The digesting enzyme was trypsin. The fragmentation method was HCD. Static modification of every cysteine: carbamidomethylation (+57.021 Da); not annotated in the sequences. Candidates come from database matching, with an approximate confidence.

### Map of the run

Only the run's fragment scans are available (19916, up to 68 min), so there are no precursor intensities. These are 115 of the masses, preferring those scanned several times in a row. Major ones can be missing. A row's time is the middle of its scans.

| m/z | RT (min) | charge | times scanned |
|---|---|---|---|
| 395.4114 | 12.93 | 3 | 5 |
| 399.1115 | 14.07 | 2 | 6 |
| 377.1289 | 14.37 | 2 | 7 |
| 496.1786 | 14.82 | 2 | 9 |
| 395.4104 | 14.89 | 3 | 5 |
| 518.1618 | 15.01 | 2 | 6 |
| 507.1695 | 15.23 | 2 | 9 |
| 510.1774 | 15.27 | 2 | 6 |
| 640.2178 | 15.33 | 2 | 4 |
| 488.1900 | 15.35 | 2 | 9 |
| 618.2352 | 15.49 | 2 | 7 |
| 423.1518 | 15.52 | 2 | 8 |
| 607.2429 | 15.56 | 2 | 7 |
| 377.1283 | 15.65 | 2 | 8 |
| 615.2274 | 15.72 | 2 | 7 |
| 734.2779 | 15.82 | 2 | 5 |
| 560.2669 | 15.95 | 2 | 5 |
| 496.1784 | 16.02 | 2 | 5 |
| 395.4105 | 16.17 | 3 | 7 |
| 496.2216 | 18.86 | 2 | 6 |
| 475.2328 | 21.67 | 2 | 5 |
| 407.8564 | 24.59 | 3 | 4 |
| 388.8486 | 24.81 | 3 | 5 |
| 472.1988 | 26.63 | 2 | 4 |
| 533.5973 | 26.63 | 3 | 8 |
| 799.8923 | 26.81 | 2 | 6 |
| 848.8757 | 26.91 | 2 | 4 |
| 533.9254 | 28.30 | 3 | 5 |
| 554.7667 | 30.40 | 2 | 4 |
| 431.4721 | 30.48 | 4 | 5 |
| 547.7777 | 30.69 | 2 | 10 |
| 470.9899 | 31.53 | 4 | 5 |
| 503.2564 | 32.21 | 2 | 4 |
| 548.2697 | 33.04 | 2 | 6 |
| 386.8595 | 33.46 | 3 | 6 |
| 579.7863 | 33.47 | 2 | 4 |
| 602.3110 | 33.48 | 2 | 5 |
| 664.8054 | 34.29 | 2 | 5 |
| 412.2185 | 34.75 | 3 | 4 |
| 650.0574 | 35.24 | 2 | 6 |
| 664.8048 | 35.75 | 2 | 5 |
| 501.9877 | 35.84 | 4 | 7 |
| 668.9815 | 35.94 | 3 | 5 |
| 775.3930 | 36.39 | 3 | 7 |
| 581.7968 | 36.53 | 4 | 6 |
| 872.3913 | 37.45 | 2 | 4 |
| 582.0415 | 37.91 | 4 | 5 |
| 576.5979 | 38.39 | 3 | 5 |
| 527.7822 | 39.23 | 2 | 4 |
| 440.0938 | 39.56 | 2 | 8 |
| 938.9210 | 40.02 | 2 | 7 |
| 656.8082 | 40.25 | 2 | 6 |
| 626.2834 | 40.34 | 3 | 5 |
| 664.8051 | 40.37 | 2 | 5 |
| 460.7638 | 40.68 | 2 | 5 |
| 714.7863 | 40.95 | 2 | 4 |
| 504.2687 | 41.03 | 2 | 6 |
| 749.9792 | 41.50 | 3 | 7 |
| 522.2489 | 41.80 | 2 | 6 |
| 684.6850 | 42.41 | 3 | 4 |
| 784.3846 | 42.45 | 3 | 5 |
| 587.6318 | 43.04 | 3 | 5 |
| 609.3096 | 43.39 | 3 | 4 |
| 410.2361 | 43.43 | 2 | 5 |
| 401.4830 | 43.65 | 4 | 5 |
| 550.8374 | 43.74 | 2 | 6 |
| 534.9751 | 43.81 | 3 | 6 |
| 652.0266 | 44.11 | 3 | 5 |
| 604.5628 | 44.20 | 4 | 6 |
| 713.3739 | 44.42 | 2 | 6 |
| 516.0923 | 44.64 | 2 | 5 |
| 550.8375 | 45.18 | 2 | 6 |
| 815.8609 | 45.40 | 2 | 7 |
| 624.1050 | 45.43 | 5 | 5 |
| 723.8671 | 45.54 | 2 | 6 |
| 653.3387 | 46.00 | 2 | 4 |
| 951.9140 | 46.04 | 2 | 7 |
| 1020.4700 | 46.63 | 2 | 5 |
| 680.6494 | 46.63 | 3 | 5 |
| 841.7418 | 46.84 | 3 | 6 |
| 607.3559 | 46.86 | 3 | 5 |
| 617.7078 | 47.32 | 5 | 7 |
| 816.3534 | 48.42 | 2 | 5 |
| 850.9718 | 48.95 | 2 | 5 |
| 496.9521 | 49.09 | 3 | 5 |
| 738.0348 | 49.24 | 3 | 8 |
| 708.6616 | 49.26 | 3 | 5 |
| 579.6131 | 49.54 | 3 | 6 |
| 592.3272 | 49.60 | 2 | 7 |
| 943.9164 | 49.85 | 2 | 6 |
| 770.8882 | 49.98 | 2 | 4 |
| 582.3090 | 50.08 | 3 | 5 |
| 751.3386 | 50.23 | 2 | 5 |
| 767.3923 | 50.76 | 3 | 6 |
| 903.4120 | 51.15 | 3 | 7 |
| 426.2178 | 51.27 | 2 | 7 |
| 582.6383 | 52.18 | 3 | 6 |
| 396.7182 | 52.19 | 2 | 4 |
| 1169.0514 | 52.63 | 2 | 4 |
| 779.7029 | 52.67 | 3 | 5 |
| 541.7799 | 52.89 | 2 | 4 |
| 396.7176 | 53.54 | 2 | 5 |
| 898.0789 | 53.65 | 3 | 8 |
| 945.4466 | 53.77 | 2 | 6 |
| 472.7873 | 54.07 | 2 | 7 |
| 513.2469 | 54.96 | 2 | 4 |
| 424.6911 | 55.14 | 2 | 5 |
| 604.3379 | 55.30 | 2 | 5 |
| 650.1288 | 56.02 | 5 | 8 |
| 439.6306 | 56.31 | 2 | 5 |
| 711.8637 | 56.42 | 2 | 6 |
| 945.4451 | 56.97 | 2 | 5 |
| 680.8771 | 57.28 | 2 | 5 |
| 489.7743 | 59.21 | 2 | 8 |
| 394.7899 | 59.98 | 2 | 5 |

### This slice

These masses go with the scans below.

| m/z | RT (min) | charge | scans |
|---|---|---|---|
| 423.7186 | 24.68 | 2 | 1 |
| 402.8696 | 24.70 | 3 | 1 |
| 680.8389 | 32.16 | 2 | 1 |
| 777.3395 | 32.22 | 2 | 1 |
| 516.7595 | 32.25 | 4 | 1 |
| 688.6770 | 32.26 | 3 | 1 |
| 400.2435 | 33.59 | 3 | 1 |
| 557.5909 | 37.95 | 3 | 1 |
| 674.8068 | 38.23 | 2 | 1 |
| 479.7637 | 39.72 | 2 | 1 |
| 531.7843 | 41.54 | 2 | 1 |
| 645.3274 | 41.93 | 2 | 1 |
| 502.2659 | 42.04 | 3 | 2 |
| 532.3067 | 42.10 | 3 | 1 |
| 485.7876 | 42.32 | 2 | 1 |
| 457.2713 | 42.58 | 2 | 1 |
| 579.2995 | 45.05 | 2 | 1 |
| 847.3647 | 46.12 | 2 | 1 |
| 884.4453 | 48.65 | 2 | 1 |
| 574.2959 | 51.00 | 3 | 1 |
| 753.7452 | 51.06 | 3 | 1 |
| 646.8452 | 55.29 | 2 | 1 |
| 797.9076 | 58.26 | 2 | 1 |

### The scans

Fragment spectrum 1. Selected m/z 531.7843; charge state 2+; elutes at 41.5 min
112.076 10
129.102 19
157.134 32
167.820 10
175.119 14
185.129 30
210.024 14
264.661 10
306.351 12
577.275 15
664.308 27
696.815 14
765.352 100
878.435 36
Likeliest peptide: ALITSLCER, 99%
Annotated peaks:
  765.352 y6
  878.435 y7
  157.134 a2
  185.129 b2
  664.308 y5
  577.275 y4
  175.119 y1

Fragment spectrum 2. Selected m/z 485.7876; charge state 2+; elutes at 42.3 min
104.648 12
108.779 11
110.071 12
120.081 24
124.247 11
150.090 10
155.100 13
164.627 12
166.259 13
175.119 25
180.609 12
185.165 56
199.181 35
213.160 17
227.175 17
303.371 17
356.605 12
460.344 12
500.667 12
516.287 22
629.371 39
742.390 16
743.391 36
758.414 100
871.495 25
Likeliest peptide: VLELNNLR, 99%
Annotated peaks:
  758.414 y6
  185.165 a2
  629.371 y5
  175.119 y1
  871.495 y7
  516.287 y4
  213.160 b2

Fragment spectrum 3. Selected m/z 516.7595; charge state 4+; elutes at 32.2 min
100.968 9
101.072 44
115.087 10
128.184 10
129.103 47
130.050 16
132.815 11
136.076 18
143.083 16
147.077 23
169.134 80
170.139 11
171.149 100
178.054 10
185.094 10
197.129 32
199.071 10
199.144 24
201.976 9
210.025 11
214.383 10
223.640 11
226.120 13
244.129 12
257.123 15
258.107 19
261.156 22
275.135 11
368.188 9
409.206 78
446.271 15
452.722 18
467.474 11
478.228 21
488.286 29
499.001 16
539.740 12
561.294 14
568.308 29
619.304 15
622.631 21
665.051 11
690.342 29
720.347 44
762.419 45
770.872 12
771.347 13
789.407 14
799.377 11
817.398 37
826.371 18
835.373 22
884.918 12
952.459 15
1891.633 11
Likeliest peptide: VVPVESEEKDYVEDGKNK, 99%
Annotated peaks:
  171.149 a2
  129.103 y1-H2O
  690.342 y6
  199.144 b2
  835.373 y14++
  261.156 y2
  622.631 y16+++
  136.076 Y immonium
  826.371 y14-H2O++
  446.271 y4
  952.459 y8
  789.407 y7
  561.294 y5
  884.918 y15++
  244.129 y2-NH3
  770.872 y13++
  223.640 y4++

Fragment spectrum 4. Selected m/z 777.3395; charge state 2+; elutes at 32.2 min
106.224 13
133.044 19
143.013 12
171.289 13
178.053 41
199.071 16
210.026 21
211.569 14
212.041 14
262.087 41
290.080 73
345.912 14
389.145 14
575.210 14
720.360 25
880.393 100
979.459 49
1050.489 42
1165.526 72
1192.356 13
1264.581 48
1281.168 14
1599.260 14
Likeliest peptide: CEVDAVCATQSGTR, 90%
Annotated peaks:
  880.393 y8
  290.080 b2
  1165.526 y11
  979.459 y9
  1264.581 y12
  1050.489 y10
  262.087 a2
  720.360 y7
  133.044 a1
  575.210 b5
  389.145 b3

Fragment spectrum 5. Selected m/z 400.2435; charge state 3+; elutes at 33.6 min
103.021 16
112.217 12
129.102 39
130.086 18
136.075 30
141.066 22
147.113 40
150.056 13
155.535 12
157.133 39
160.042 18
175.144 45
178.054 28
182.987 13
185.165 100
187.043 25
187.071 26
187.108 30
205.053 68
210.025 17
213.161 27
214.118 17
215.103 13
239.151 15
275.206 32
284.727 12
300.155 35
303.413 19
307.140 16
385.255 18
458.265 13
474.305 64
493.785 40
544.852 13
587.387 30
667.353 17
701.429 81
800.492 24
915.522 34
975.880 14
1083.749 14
Likeliest peptide: VLADVNLAQKK, 99%
Annotated peaks:
  185.165 a2
  701.429 y6
  474.305 y4
  493.785 y9++
  147.113 y1
  129.102 y1-H2O
  300.155 internal LAD
  915.522 y8
  275.206 y2
  587.387 y5
  187.108 internal DV-CO
  213.161 b2
  187.071 internal AD
  800.492 y7
  385.255 y3-H2O
  130.086 y1-NH3
  214.118 internal VN
  458.265 y8++
  215.103 internal DV

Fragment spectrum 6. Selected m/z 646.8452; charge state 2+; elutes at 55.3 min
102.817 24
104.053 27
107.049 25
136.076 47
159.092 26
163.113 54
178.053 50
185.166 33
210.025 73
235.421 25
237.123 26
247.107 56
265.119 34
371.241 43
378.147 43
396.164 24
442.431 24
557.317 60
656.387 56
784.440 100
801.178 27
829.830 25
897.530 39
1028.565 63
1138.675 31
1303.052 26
Likeliest peptide: YTMLQVWPVR, 99%
Annotated peaks:
  784.440 y6
  1028.565 y8
  557.317 y4
  656.387 y5
  247.107 b2-H2O
  136.076 Y immonium
  378.147 b3-H2O
  371.241 y3
  897.530 y7
  265.119 b2
  104.053 M immonium
  159.092 W immonium
  237.123 a2
  396.164 b3

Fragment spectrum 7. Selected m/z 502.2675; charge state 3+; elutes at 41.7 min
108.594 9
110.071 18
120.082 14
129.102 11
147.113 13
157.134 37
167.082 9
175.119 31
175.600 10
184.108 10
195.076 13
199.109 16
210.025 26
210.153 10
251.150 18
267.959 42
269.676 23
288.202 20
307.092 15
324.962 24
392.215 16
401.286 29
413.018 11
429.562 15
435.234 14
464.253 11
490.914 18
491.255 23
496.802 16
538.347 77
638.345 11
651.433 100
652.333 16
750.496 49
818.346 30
Likeliest peptide: NPEGDNQVLHILR, 99%
Annotated peaks:
  651.433 y5
  538.347 y4
  750.496 y6
  175.119 y1
  401.286 y3
  269.676 y4++
  288.202 y2
  110.071 H immonium
  251.150 internal LH
  496.802 y8++
  195.076 b2-NH3
  464.253 y12+++
  638.345 y11-H2O++
  184.108 a2

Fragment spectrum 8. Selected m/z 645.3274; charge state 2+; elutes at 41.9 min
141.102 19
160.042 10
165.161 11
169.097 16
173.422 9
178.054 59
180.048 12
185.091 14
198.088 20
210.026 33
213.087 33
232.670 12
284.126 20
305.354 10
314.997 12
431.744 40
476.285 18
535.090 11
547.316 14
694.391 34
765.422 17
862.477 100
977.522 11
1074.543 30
Likeliest peptide: GSAPDPAFASTLR, 99%
Annotated peaks:
  862.477 y8
  431.744 y8++
  694.391 y6
  213.087 internal PD
  1074.543 y10
  198.088 b3-H2O
  284.126 internal APD
  141.102 internal AP-CO
  476.285 y4
  765.422 y7
  169.097 internal AP
  547.316 y5
  185.091 internal PD-CO
  977.522 y9

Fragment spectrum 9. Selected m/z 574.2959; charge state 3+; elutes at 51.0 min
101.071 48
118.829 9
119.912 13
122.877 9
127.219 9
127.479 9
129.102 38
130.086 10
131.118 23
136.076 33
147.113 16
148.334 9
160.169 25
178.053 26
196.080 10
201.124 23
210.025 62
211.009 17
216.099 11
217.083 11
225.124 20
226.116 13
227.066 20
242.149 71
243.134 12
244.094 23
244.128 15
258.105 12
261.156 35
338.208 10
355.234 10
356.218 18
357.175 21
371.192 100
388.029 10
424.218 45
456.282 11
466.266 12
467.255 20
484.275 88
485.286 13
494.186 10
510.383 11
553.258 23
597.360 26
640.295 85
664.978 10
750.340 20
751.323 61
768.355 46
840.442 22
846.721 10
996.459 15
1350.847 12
Likeliest peptide: LQELIQDLQSEYNK, 99%
Annotated peaks:
  371.192 b3
  484.275 b4
  640.295 y5
  242.149 b2
  751.323 y6-NH3
  101.071 Q immonium
  768.355 y6
  424.218 y3
  129.102 y1-H2O
  261.156 y2
  136.076 Y immonium
  597.360 b5
  553.258 y4
  244.094 internal QD
  840.442 b7
  357.175 internal IQD
  750.340 y6-H2O
  225.124 b2-NH3
  467.255 b4-NH3
  356.218 internal ELI
  147.113 y1
  244.128 y2-NH3
  996.459 y8
  466.266 b4-H2O
  243.134 internal EL
  216.099 internal QS
  456.282 a4
  217.083 internal SE
  494.186 internal SEYN
  130.086 y1-NH3
  338.208 internal ELI-H2O
  355.234 internal LIQ

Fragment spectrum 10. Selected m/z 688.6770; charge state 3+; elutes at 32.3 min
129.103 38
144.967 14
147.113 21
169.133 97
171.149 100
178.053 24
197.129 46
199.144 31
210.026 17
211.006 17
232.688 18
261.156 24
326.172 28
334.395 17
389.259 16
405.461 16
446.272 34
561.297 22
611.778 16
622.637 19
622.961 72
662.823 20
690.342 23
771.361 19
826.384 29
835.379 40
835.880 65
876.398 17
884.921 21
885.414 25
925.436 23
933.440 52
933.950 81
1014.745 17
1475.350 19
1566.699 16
Same neutral mass as scan 3, at another charge and at about the same time. The peaks in common include that scan's b2, y2, y4, y5, y6, y14++ and y15++.
Likeliest peptide: VVPVESEEKDYVEDGKNK, 99%
Annotated peaks:
  171.149 a2
  933.950 y16++ iso1
  835.880 y14++ iso1
  933.440 y16++
  835.379 y14++
  129.103 y1-H2O
  446.272 y4
  199.144 b2
  826.384 y14-H2O++
  326.172 internal PVE
  261.156 y2
  690.342 y6
  561.297 y5
  884.921 y15++
  147.113 y1
  662.823 y11++
  876.398 y15-NH3++

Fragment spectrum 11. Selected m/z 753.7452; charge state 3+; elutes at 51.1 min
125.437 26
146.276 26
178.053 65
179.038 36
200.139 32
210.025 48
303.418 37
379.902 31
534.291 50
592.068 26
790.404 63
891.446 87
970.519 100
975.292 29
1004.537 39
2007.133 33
Likeliest peptide: NLKADTIVDIATLTGAQGTATGK, 60%
Annotated peaks:
  970.519 b9
  891.446 y10
  790.404 y9
  534.291 y6
  1004.537 y11
  200.139 a2

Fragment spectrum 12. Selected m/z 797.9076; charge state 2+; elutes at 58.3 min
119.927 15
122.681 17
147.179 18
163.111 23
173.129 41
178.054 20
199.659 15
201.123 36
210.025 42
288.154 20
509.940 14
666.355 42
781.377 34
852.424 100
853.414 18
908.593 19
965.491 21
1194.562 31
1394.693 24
Likeliest peptide: SLSLDNIADTFGVSR, 99%
Annotated peaks:
  852.424 y8
  666.355 y6
  173.129 a2
  201.123 b2
  781.377 y7
  1194.562 y11
  1394.693 y13
  965.491 y9
  288.154 b3

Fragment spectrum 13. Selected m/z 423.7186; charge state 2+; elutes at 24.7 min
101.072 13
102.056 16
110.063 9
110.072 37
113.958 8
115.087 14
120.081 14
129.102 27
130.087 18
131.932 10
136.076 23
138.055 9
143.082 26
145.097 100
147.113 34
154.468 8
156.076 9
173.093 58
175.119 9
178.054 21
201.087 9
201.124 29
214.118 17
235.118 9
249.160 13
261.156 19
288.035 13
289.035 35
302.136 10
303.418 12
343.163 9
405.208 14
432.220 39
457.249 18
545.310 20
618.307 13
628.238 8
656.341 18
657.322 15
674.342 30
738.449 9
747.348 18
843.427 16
Likeliest peptide: TAELGNNK, 98%
Annotated peaks:
  145.097 a2
  173.093 b2
  432.220 y4
  147.113 y1
  674.342 y6
  129.102 y1-H2O
  545.310 y5
  261.156 y2
  130.087 y1-NH3
  656.341 y6-H2O
  102.056 E immonium
  657.322 y6-NH3
  302.136 b3
  201.087 internal AE

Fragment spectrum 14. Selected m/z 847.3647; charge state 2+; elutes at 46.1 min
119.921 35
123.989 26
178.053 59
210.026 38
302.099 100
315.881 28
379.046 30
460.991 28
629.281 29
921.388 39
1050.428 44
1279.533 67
Likeliest peptide: ADDITQEEYGDFYK, 90%
Annotated peaks:
  1279.533 y10
  1050.428 y8
  921.388 y7
  629.281 y5

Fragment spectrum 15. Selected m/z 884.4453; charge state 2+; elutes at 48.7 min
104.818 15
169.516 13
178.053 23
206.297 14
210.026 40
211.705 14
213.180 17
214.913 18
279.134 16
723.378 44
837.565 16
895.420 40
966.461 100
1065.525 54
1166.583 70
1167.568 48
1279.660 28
Likeliest peptide: SSGSGLLTVAGDGSYQLR, 90%
Annotated peaks:
  966.461 y9
  1166.583 y11
  1065.525 y10
  723.378 y6
  895.420 y8
  1279.660 y12

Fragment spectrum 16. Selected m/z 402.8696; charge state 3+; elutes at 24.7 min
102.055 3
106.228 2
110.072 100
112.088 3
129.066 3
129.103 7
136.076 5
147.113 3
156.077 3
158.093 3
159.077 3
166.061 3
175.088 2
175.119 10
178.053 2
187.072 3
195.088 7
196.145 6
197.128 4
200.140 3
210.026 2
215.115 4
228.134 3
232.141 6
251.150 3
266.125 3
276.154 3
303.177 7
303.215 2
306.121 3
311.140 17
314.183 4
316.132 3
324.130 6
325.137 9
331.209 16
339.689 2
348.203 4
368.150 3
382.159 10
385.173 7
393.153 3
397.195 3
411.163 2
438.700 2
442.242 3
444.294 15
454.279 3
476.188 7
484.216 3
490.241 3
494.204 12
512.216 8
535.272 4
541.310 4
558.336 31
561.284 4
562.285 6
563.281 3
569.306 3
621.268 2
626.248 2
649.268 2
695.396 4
Likeliest peptide: HGESTHNIVGR, 99%
Annotated peaks:
  110.072 H immonium
  558.336 y5
  331.209 y3
  444.294 y4
  494.204 b5-H2O
  382.159 b7++
  175.119 y1
  325.137 b6++
  512.216 b5
  195.088 b2
  232.141 y2
  324.130 b3
  541.310 y5-NH3
  348.203 y6++
  314.183 y3-NH3
  695.396 y6
  215.115 y2-NH3
  535.272 y10++
  316.132 b6-H2O++
  200.140 internal NI-CO
  112.088 R-NH3 immonium
  484.216 a5
  442.242 y8++
  158.093 y1-NH3
  306.121 b3-H2O
  393.153 b4-H2O
  228.134 internal NI
  187.072 internal GE
  397.195 precursor-NH3+++
  159.077 internal GE-CO
  102.055 E immonium
  649.268 b6
  438.700 b8++
  411.163 b4
  339.689 y6-NH3++

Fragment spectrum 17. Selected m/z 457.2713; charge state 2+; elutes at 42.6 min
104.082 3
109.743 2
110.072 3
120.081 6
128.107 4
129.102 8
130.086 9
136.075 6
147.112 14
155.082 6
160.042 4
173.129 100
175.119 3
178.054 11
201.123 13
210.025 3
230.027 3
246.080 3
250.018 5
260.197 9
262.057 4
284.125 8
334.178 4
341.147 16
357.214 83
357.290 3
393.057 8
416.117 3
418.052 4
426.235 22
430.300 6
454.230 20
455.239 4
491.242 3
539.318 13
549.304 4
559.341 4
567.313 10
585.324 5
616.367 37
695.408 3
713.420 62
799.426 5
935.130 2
Likeliest peptide: LSPGPTTLK, 85%
Annotated peaks:
  173.129 a2
  357.214 y7++
  713.420 y7
  616.367 y6
  454.230 internal PGPTT
  147.112 y1
  201.123 b2
  567.313 internal PGPTTL
  130.086 y1-NH3
  260.197 y2
  129.102 y1-H2O
  155.082 internal PG
  559.341 y5
  695.408 y7-H2O

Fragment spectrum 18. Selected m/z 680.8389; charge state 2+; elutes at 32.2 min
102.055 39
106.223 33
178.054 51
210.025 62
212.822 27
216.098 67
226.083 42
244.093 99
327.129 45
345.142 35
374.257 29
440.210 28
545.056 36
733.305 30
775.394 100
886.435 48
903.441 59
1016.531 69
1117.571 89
Likeliest peptide: NETLQSENNALK, 90%
Annotated peaks:
  775.394 y7
  244.093 b2
  1117.571 y10
  1016.531 y9
  216.098 a2
  903.441 y8
  886.435 y8-NH3
  327.129 b3-H2O
  226.083 b2-H2O
  102.055 E immonium
  345.142 b3
  440.210 b4-H2O

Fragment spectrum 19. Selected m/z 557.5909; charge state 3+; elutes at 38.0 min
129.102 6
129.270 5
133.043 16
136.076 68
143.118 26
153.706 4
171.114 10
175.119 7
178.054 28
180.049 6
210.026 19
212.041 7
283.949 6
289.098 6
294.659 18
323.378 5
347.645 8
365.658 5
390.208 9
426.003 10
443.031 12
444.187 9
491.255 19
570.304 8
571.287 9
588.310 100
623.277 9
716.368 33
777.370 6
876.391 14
Likeliest peptide: GLYGGPSYCGAPTSQR, 90%
Annotated peaks:
  588.310 y5
  136.076 Y immonium
  716.368 y7
  143.118 a2
  491.255 y4
  294.659 y5++
  133.043 C(cam) immonium
  876.391 y8
  171.114 b2
  571.287 y5-NH3
  390.208 y3
  570.304 y5-H2O
  175.119 y1
  289.098 internal CGA
  777.370 b8-H2O

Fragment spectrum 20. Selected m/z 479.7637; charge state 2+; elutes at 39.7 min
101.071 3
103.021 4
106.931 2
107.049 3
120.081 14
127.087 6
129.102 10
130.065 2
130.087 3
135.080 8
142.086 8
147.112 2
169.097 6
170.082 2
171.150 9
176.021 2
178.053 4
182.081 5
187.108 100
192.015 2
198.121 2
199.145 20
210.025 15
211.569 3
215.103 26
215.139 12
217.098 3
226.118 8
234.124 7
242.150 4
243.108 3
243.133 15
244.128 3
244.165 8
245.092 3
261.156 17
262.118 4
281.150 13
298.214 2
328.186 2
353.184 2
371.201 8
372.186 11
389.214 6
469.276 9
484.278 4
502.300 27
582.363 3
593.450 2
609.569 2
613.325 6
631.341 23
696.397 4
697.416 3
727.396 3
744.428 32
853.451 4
Likeliest peptide: DVLELQNK, 99%
Annotated peaks:
  187.108 a2
  744.428 y6
  502.300 y4
  215.103 b2
  631.341 y5
  261.156 y2
  243.133 internal LE
  215.139 internal LE-CO
  372.186 y3-NH3
  129.102 y1-H2O
  371.201 y3-H2O
  389.214 y3
  613.325 y5-H2O
  242.150 internal LQ
  484.278 internal LELQ
  101.071 Q immonium
  727.396 y6-NH3
  243.108 internal QN
  244.128 y2-NH3
  130.087 y1-NH3
  328.186 b3
  147.112 y1

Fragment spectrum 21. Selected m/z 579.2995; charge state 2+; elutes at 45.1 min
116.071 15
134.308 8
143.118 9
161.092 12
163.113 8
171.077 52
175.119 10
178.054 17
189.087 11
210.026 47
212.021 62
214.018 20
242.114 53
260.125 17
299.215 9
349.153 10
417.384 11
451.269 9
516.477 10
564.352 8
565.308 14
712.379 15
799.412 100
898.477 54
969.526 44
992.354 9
Likeliest peptide: STAVSFNLYR, 99%
Annotated peaks:
  799.412 y6
  898.477 y7
  242.114 b3-H2O
  171.077 b2-H2O
  260.125 b3
  712.379 y5
  565.308 y4
  161.092 a2
  189.087 b2
  349.153 internal SFN
  175.119 y1
  451.269 y3

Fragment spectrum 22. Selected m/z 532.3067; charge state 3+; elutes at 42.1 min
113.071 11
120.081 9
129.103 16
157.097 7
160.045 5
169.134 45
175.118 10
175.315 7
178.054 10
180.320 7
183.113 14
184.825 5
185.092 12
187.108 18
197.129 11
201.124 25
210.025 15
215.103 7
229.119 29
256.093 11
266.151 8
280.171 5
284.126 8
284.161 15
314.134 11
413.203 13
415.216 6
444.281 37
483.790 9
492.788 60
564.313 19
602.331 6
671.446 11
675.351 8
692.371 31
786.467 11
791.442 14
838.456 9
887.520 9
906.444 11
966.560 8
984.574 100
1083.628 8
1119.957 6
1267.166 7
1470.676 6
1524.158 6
Likeliest peptide: LDVSPVPTDVKPSLK, 99%
Annotated peaks:
  984.574 y9
  492.788 y9++
  169.134 internal PV-CO
  444.281 y4
  229.119 b2
  201.124 a2
  187.108 internal VS
  129.103 y1-H2O
  284.161 internal VSP
  791.442 b8-H2O
  413.203 internal VPTD
  185.092 internal SP
  671.446 y6
  314.134 internal PTD
  906.444 b9-H2O
  786.467 y7
  197.129 internal PV
  483.790 y9-H2O++
  887.520 y8
  266.151 internal VSP-H2O
  1083.628 y10
  966.560 y9-H2O
  215.103 internal DV
  157.097 internal SP-CO
  415.216 b4

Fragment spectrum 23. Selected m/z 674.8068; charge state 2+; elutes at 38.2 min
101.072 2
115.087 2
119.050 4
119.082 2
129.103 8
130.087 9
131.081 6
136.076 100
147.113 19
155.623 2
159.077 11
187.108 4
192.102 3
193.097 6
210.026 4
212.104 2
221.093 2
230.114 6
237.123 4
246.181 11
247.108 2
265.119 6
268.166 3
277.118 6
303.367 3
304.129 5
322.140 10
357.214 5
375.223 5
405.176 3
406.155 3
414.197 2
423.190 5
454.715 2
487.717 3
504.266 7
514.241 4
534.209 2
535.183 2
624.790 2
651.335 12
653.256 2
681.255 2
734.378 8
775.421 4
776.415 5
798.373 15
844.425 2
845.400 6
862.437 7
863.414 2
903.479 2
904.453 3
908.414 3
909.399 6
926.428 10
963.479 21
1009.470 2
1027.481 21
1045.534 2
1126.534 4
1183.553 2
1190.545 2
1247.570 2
Likeliest peptide: TGYTQM(ox)FEEVK, 99%
Annotated peaks:
  136.076 Y immonium
  963.479 y8-CH4SO
  1027.481 y8
  147.113 y1
  798.373 y6
  651.335 y5
  246.181 y2
  159.077 b2
  926.428 y7
  322.140 b3
  130.087 y1-NH3
  129.103 y1-H2O
  504.266 y4
  909.399 y7-NH3
  265.119 internal YT
  131.081 a2
  277.118 internal FE
  230.114 internal TQ
  193.097 internal GY-CO
  357.214 y3-H2O
  375.223 y3
  304.129 b3-H2O
  423.190 b4
  514.241 y8++
  237.123 internal YT-CO
  908.414 y7-H2O
  405.176 b4-H2O
  247.108 internal YT-H2O
  681.255 b6-NH3
  1009.470 y8-H2O
  1247.570 y10
  221.093 internal GY
  454.715 y7-H2O++
  212.104 internal TQ-H2O
  1190.545 y9
  101.072 Q immonium

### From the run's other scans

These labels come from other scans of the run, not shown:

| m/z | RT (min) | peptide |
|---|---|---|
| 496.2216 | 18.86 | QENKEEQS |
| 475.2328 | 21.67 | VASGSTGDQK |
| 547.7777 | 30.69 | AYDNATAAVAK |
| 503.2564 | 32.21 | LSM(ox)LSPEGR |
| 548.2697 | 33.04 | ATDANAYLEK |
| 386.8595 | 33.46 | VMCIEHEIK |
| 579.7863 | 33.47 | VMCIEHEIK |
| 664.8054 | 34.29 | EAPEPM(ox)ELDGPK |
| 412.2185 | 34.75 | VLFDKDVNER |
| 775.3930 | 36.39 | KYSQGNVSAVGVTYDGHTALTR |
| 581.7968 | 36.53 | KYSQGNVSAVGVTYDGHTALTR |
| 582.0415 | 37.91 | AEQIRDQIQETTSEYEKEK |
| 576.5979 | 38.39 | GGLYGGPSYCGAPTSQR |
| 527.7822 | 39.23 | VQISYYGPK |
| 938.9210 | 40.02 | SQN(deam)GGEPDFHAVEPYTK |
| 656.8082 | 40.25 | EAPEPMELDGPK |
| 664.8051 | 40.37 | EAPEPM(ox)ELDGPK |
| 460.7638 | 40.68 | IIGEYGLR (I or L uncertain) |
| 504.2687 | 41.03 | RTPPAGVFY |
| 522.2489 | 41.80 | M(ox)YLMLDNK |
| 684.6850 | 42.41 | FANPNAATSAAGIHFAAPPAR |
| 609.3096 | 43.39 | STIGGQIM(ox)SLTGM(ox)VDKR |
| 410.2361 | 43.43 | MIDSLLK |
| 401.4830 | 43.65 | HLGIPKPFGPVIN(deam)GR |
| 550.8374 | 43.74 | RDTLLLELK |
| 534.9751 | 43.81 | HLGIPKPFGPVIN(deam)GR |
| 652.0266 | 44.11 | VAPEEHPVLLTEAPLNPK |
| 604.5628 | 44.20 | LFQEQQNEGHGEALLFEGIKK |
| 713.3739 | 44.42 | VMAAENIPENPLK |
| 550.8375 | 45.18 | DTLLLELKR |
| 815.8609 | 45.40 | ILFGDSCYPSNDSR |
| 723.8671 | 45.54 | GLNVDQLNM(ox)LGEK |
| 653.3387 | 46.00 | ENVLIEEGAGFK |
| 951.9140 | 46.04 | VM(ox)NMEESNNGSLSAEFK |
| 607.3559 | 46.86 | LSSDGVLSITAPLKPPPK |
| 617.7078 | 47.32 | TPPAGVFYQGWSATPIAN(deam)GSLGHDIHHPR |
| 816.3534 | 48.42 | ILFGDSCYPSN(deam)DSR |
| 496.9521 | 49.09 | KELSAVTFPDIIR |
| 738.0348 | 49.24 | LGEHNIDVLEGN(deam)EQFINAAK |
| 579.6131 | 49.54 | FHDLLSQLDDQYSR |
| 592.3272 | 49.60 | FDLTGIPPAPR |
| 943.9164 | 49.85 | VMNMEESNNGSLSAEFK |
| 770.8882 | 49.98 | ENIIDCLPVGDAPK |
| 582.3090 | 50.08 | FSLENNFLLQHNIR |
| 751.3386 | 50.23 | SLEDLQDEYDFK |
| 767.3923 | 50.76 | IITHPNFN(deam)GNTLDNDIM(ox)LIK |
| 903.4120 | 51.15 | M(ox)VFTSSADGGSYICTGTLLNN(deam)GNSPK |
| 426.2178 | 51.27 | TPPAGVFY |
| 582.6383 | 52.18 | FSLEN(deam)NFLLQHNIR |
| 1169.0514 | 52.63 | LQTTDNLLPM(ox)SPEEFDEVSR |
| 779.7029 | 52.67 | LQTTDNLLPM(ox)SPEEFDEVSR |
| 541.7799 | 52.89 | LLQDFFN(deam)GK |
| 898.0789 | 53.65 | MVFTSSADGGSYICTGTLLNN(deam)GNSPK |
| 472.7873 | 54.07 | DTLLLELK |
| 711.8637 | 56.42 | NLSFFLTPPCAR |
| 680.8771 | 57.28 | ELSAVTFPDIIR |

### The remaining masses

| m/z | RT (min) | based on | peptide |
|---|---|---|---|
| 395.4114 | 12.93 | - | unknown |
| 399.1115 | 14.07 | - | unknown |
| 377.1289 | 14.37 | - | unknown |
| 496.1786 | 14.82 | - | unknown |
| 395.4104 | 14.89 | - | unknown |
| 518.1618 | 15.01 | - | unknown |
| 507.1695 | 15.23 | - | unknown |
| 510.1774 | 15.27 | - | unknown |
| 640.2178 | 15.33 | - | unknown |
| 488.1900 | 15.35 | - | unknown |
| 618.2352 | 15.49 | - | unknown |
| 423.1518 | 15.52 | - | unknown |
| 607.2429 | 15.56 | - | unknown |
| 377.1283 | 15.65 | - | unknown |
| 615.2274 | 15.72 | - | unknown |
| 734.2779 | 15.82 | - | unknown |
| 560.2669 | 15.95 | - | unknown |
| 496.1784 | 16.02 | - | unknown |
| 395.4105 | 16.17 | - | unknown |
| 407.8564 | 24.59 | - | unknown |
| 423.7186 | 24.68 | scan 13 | TAELGNNK |
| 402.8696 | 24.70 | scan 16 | HGESTHNIVGR |
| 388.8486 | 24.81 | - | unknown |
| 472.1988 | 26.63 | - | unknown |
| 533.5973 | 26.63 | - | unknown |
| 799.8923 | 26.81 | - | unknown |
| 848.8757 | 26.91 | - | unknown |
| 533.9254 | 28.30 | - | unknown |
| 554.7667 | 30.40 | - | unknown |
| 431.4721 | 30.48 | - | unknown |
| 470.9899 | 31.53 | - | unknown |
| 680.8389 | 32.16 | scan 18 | NETLQSENNALK |
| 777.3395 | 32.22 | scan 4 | CEVDAVCATQSGTR |
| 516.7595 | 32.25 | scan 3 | VVPVESEEKDYVEDGKNK |
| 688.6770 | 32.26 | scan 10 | VVPVESEEKDYVEDGKNK |
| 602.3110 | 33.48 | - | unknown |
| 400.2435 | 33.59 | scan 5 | VLADVNLAQKK |
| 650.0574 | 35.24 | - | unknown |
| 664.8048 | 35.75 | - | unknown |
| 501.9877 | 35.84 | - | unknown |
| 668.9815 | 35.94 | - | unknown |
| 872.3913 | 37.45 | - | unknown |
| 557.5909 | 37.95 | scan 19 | GLYGGPSYCGAPTSQR |
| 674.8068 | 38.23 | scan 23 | TGYTQM(ox)FEEVK |
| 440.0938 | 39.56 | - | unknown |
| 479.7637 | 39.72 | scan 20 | DVLELQNK |
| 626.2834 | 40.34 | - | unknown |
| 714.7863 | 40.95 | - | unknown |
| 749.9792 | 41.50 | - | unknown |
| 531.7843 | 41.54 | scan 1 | ALITSLCER |
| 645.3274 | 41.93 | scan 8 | GSAPDPAFASTLR |
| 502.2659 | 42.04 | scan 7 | NPEGDNQVLHILR |
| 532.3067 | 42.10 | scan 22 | LDVSPVPTDVKPSLK |
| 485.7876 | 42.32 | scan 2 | VLELNNLR |
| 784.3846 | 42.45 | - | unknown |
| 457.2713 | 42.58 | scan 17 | LSPGPTTLK |
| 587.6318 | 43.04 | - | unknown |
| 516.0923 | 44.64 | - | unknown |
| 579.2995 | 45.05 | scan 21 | STAVSFNLYR |
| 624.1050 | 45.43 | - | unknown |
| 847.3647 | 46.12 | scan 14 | ADDITQEEYGDFYK |
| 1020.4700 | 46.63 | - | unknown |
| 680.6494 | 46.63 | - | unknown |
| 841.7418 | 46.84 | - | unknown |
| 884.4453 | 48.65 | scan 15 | SSGSGLLTVAGDGSYQLR |
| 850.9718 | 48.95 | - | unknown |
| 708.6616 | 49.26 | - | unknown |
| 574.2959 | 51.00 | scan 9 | LQELIQDLQSEYNK |
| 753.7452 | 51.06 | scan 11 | NLKADTIVDIATLTGAQGTATGK (uncertain) |
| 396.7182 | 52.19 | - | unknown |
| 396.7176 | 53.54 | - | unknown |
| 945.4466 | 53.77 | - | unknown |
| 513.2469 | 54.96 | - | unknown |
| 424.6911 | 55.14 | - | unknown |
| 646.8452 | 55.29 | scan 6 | YTMLQVWPVR |
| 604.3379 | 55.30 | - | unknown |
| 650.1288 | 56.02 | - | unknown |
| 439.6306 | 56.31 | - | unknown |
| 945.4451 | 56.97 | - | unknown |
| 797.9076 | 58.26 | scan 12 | SLSLDNIADTFGVSR |
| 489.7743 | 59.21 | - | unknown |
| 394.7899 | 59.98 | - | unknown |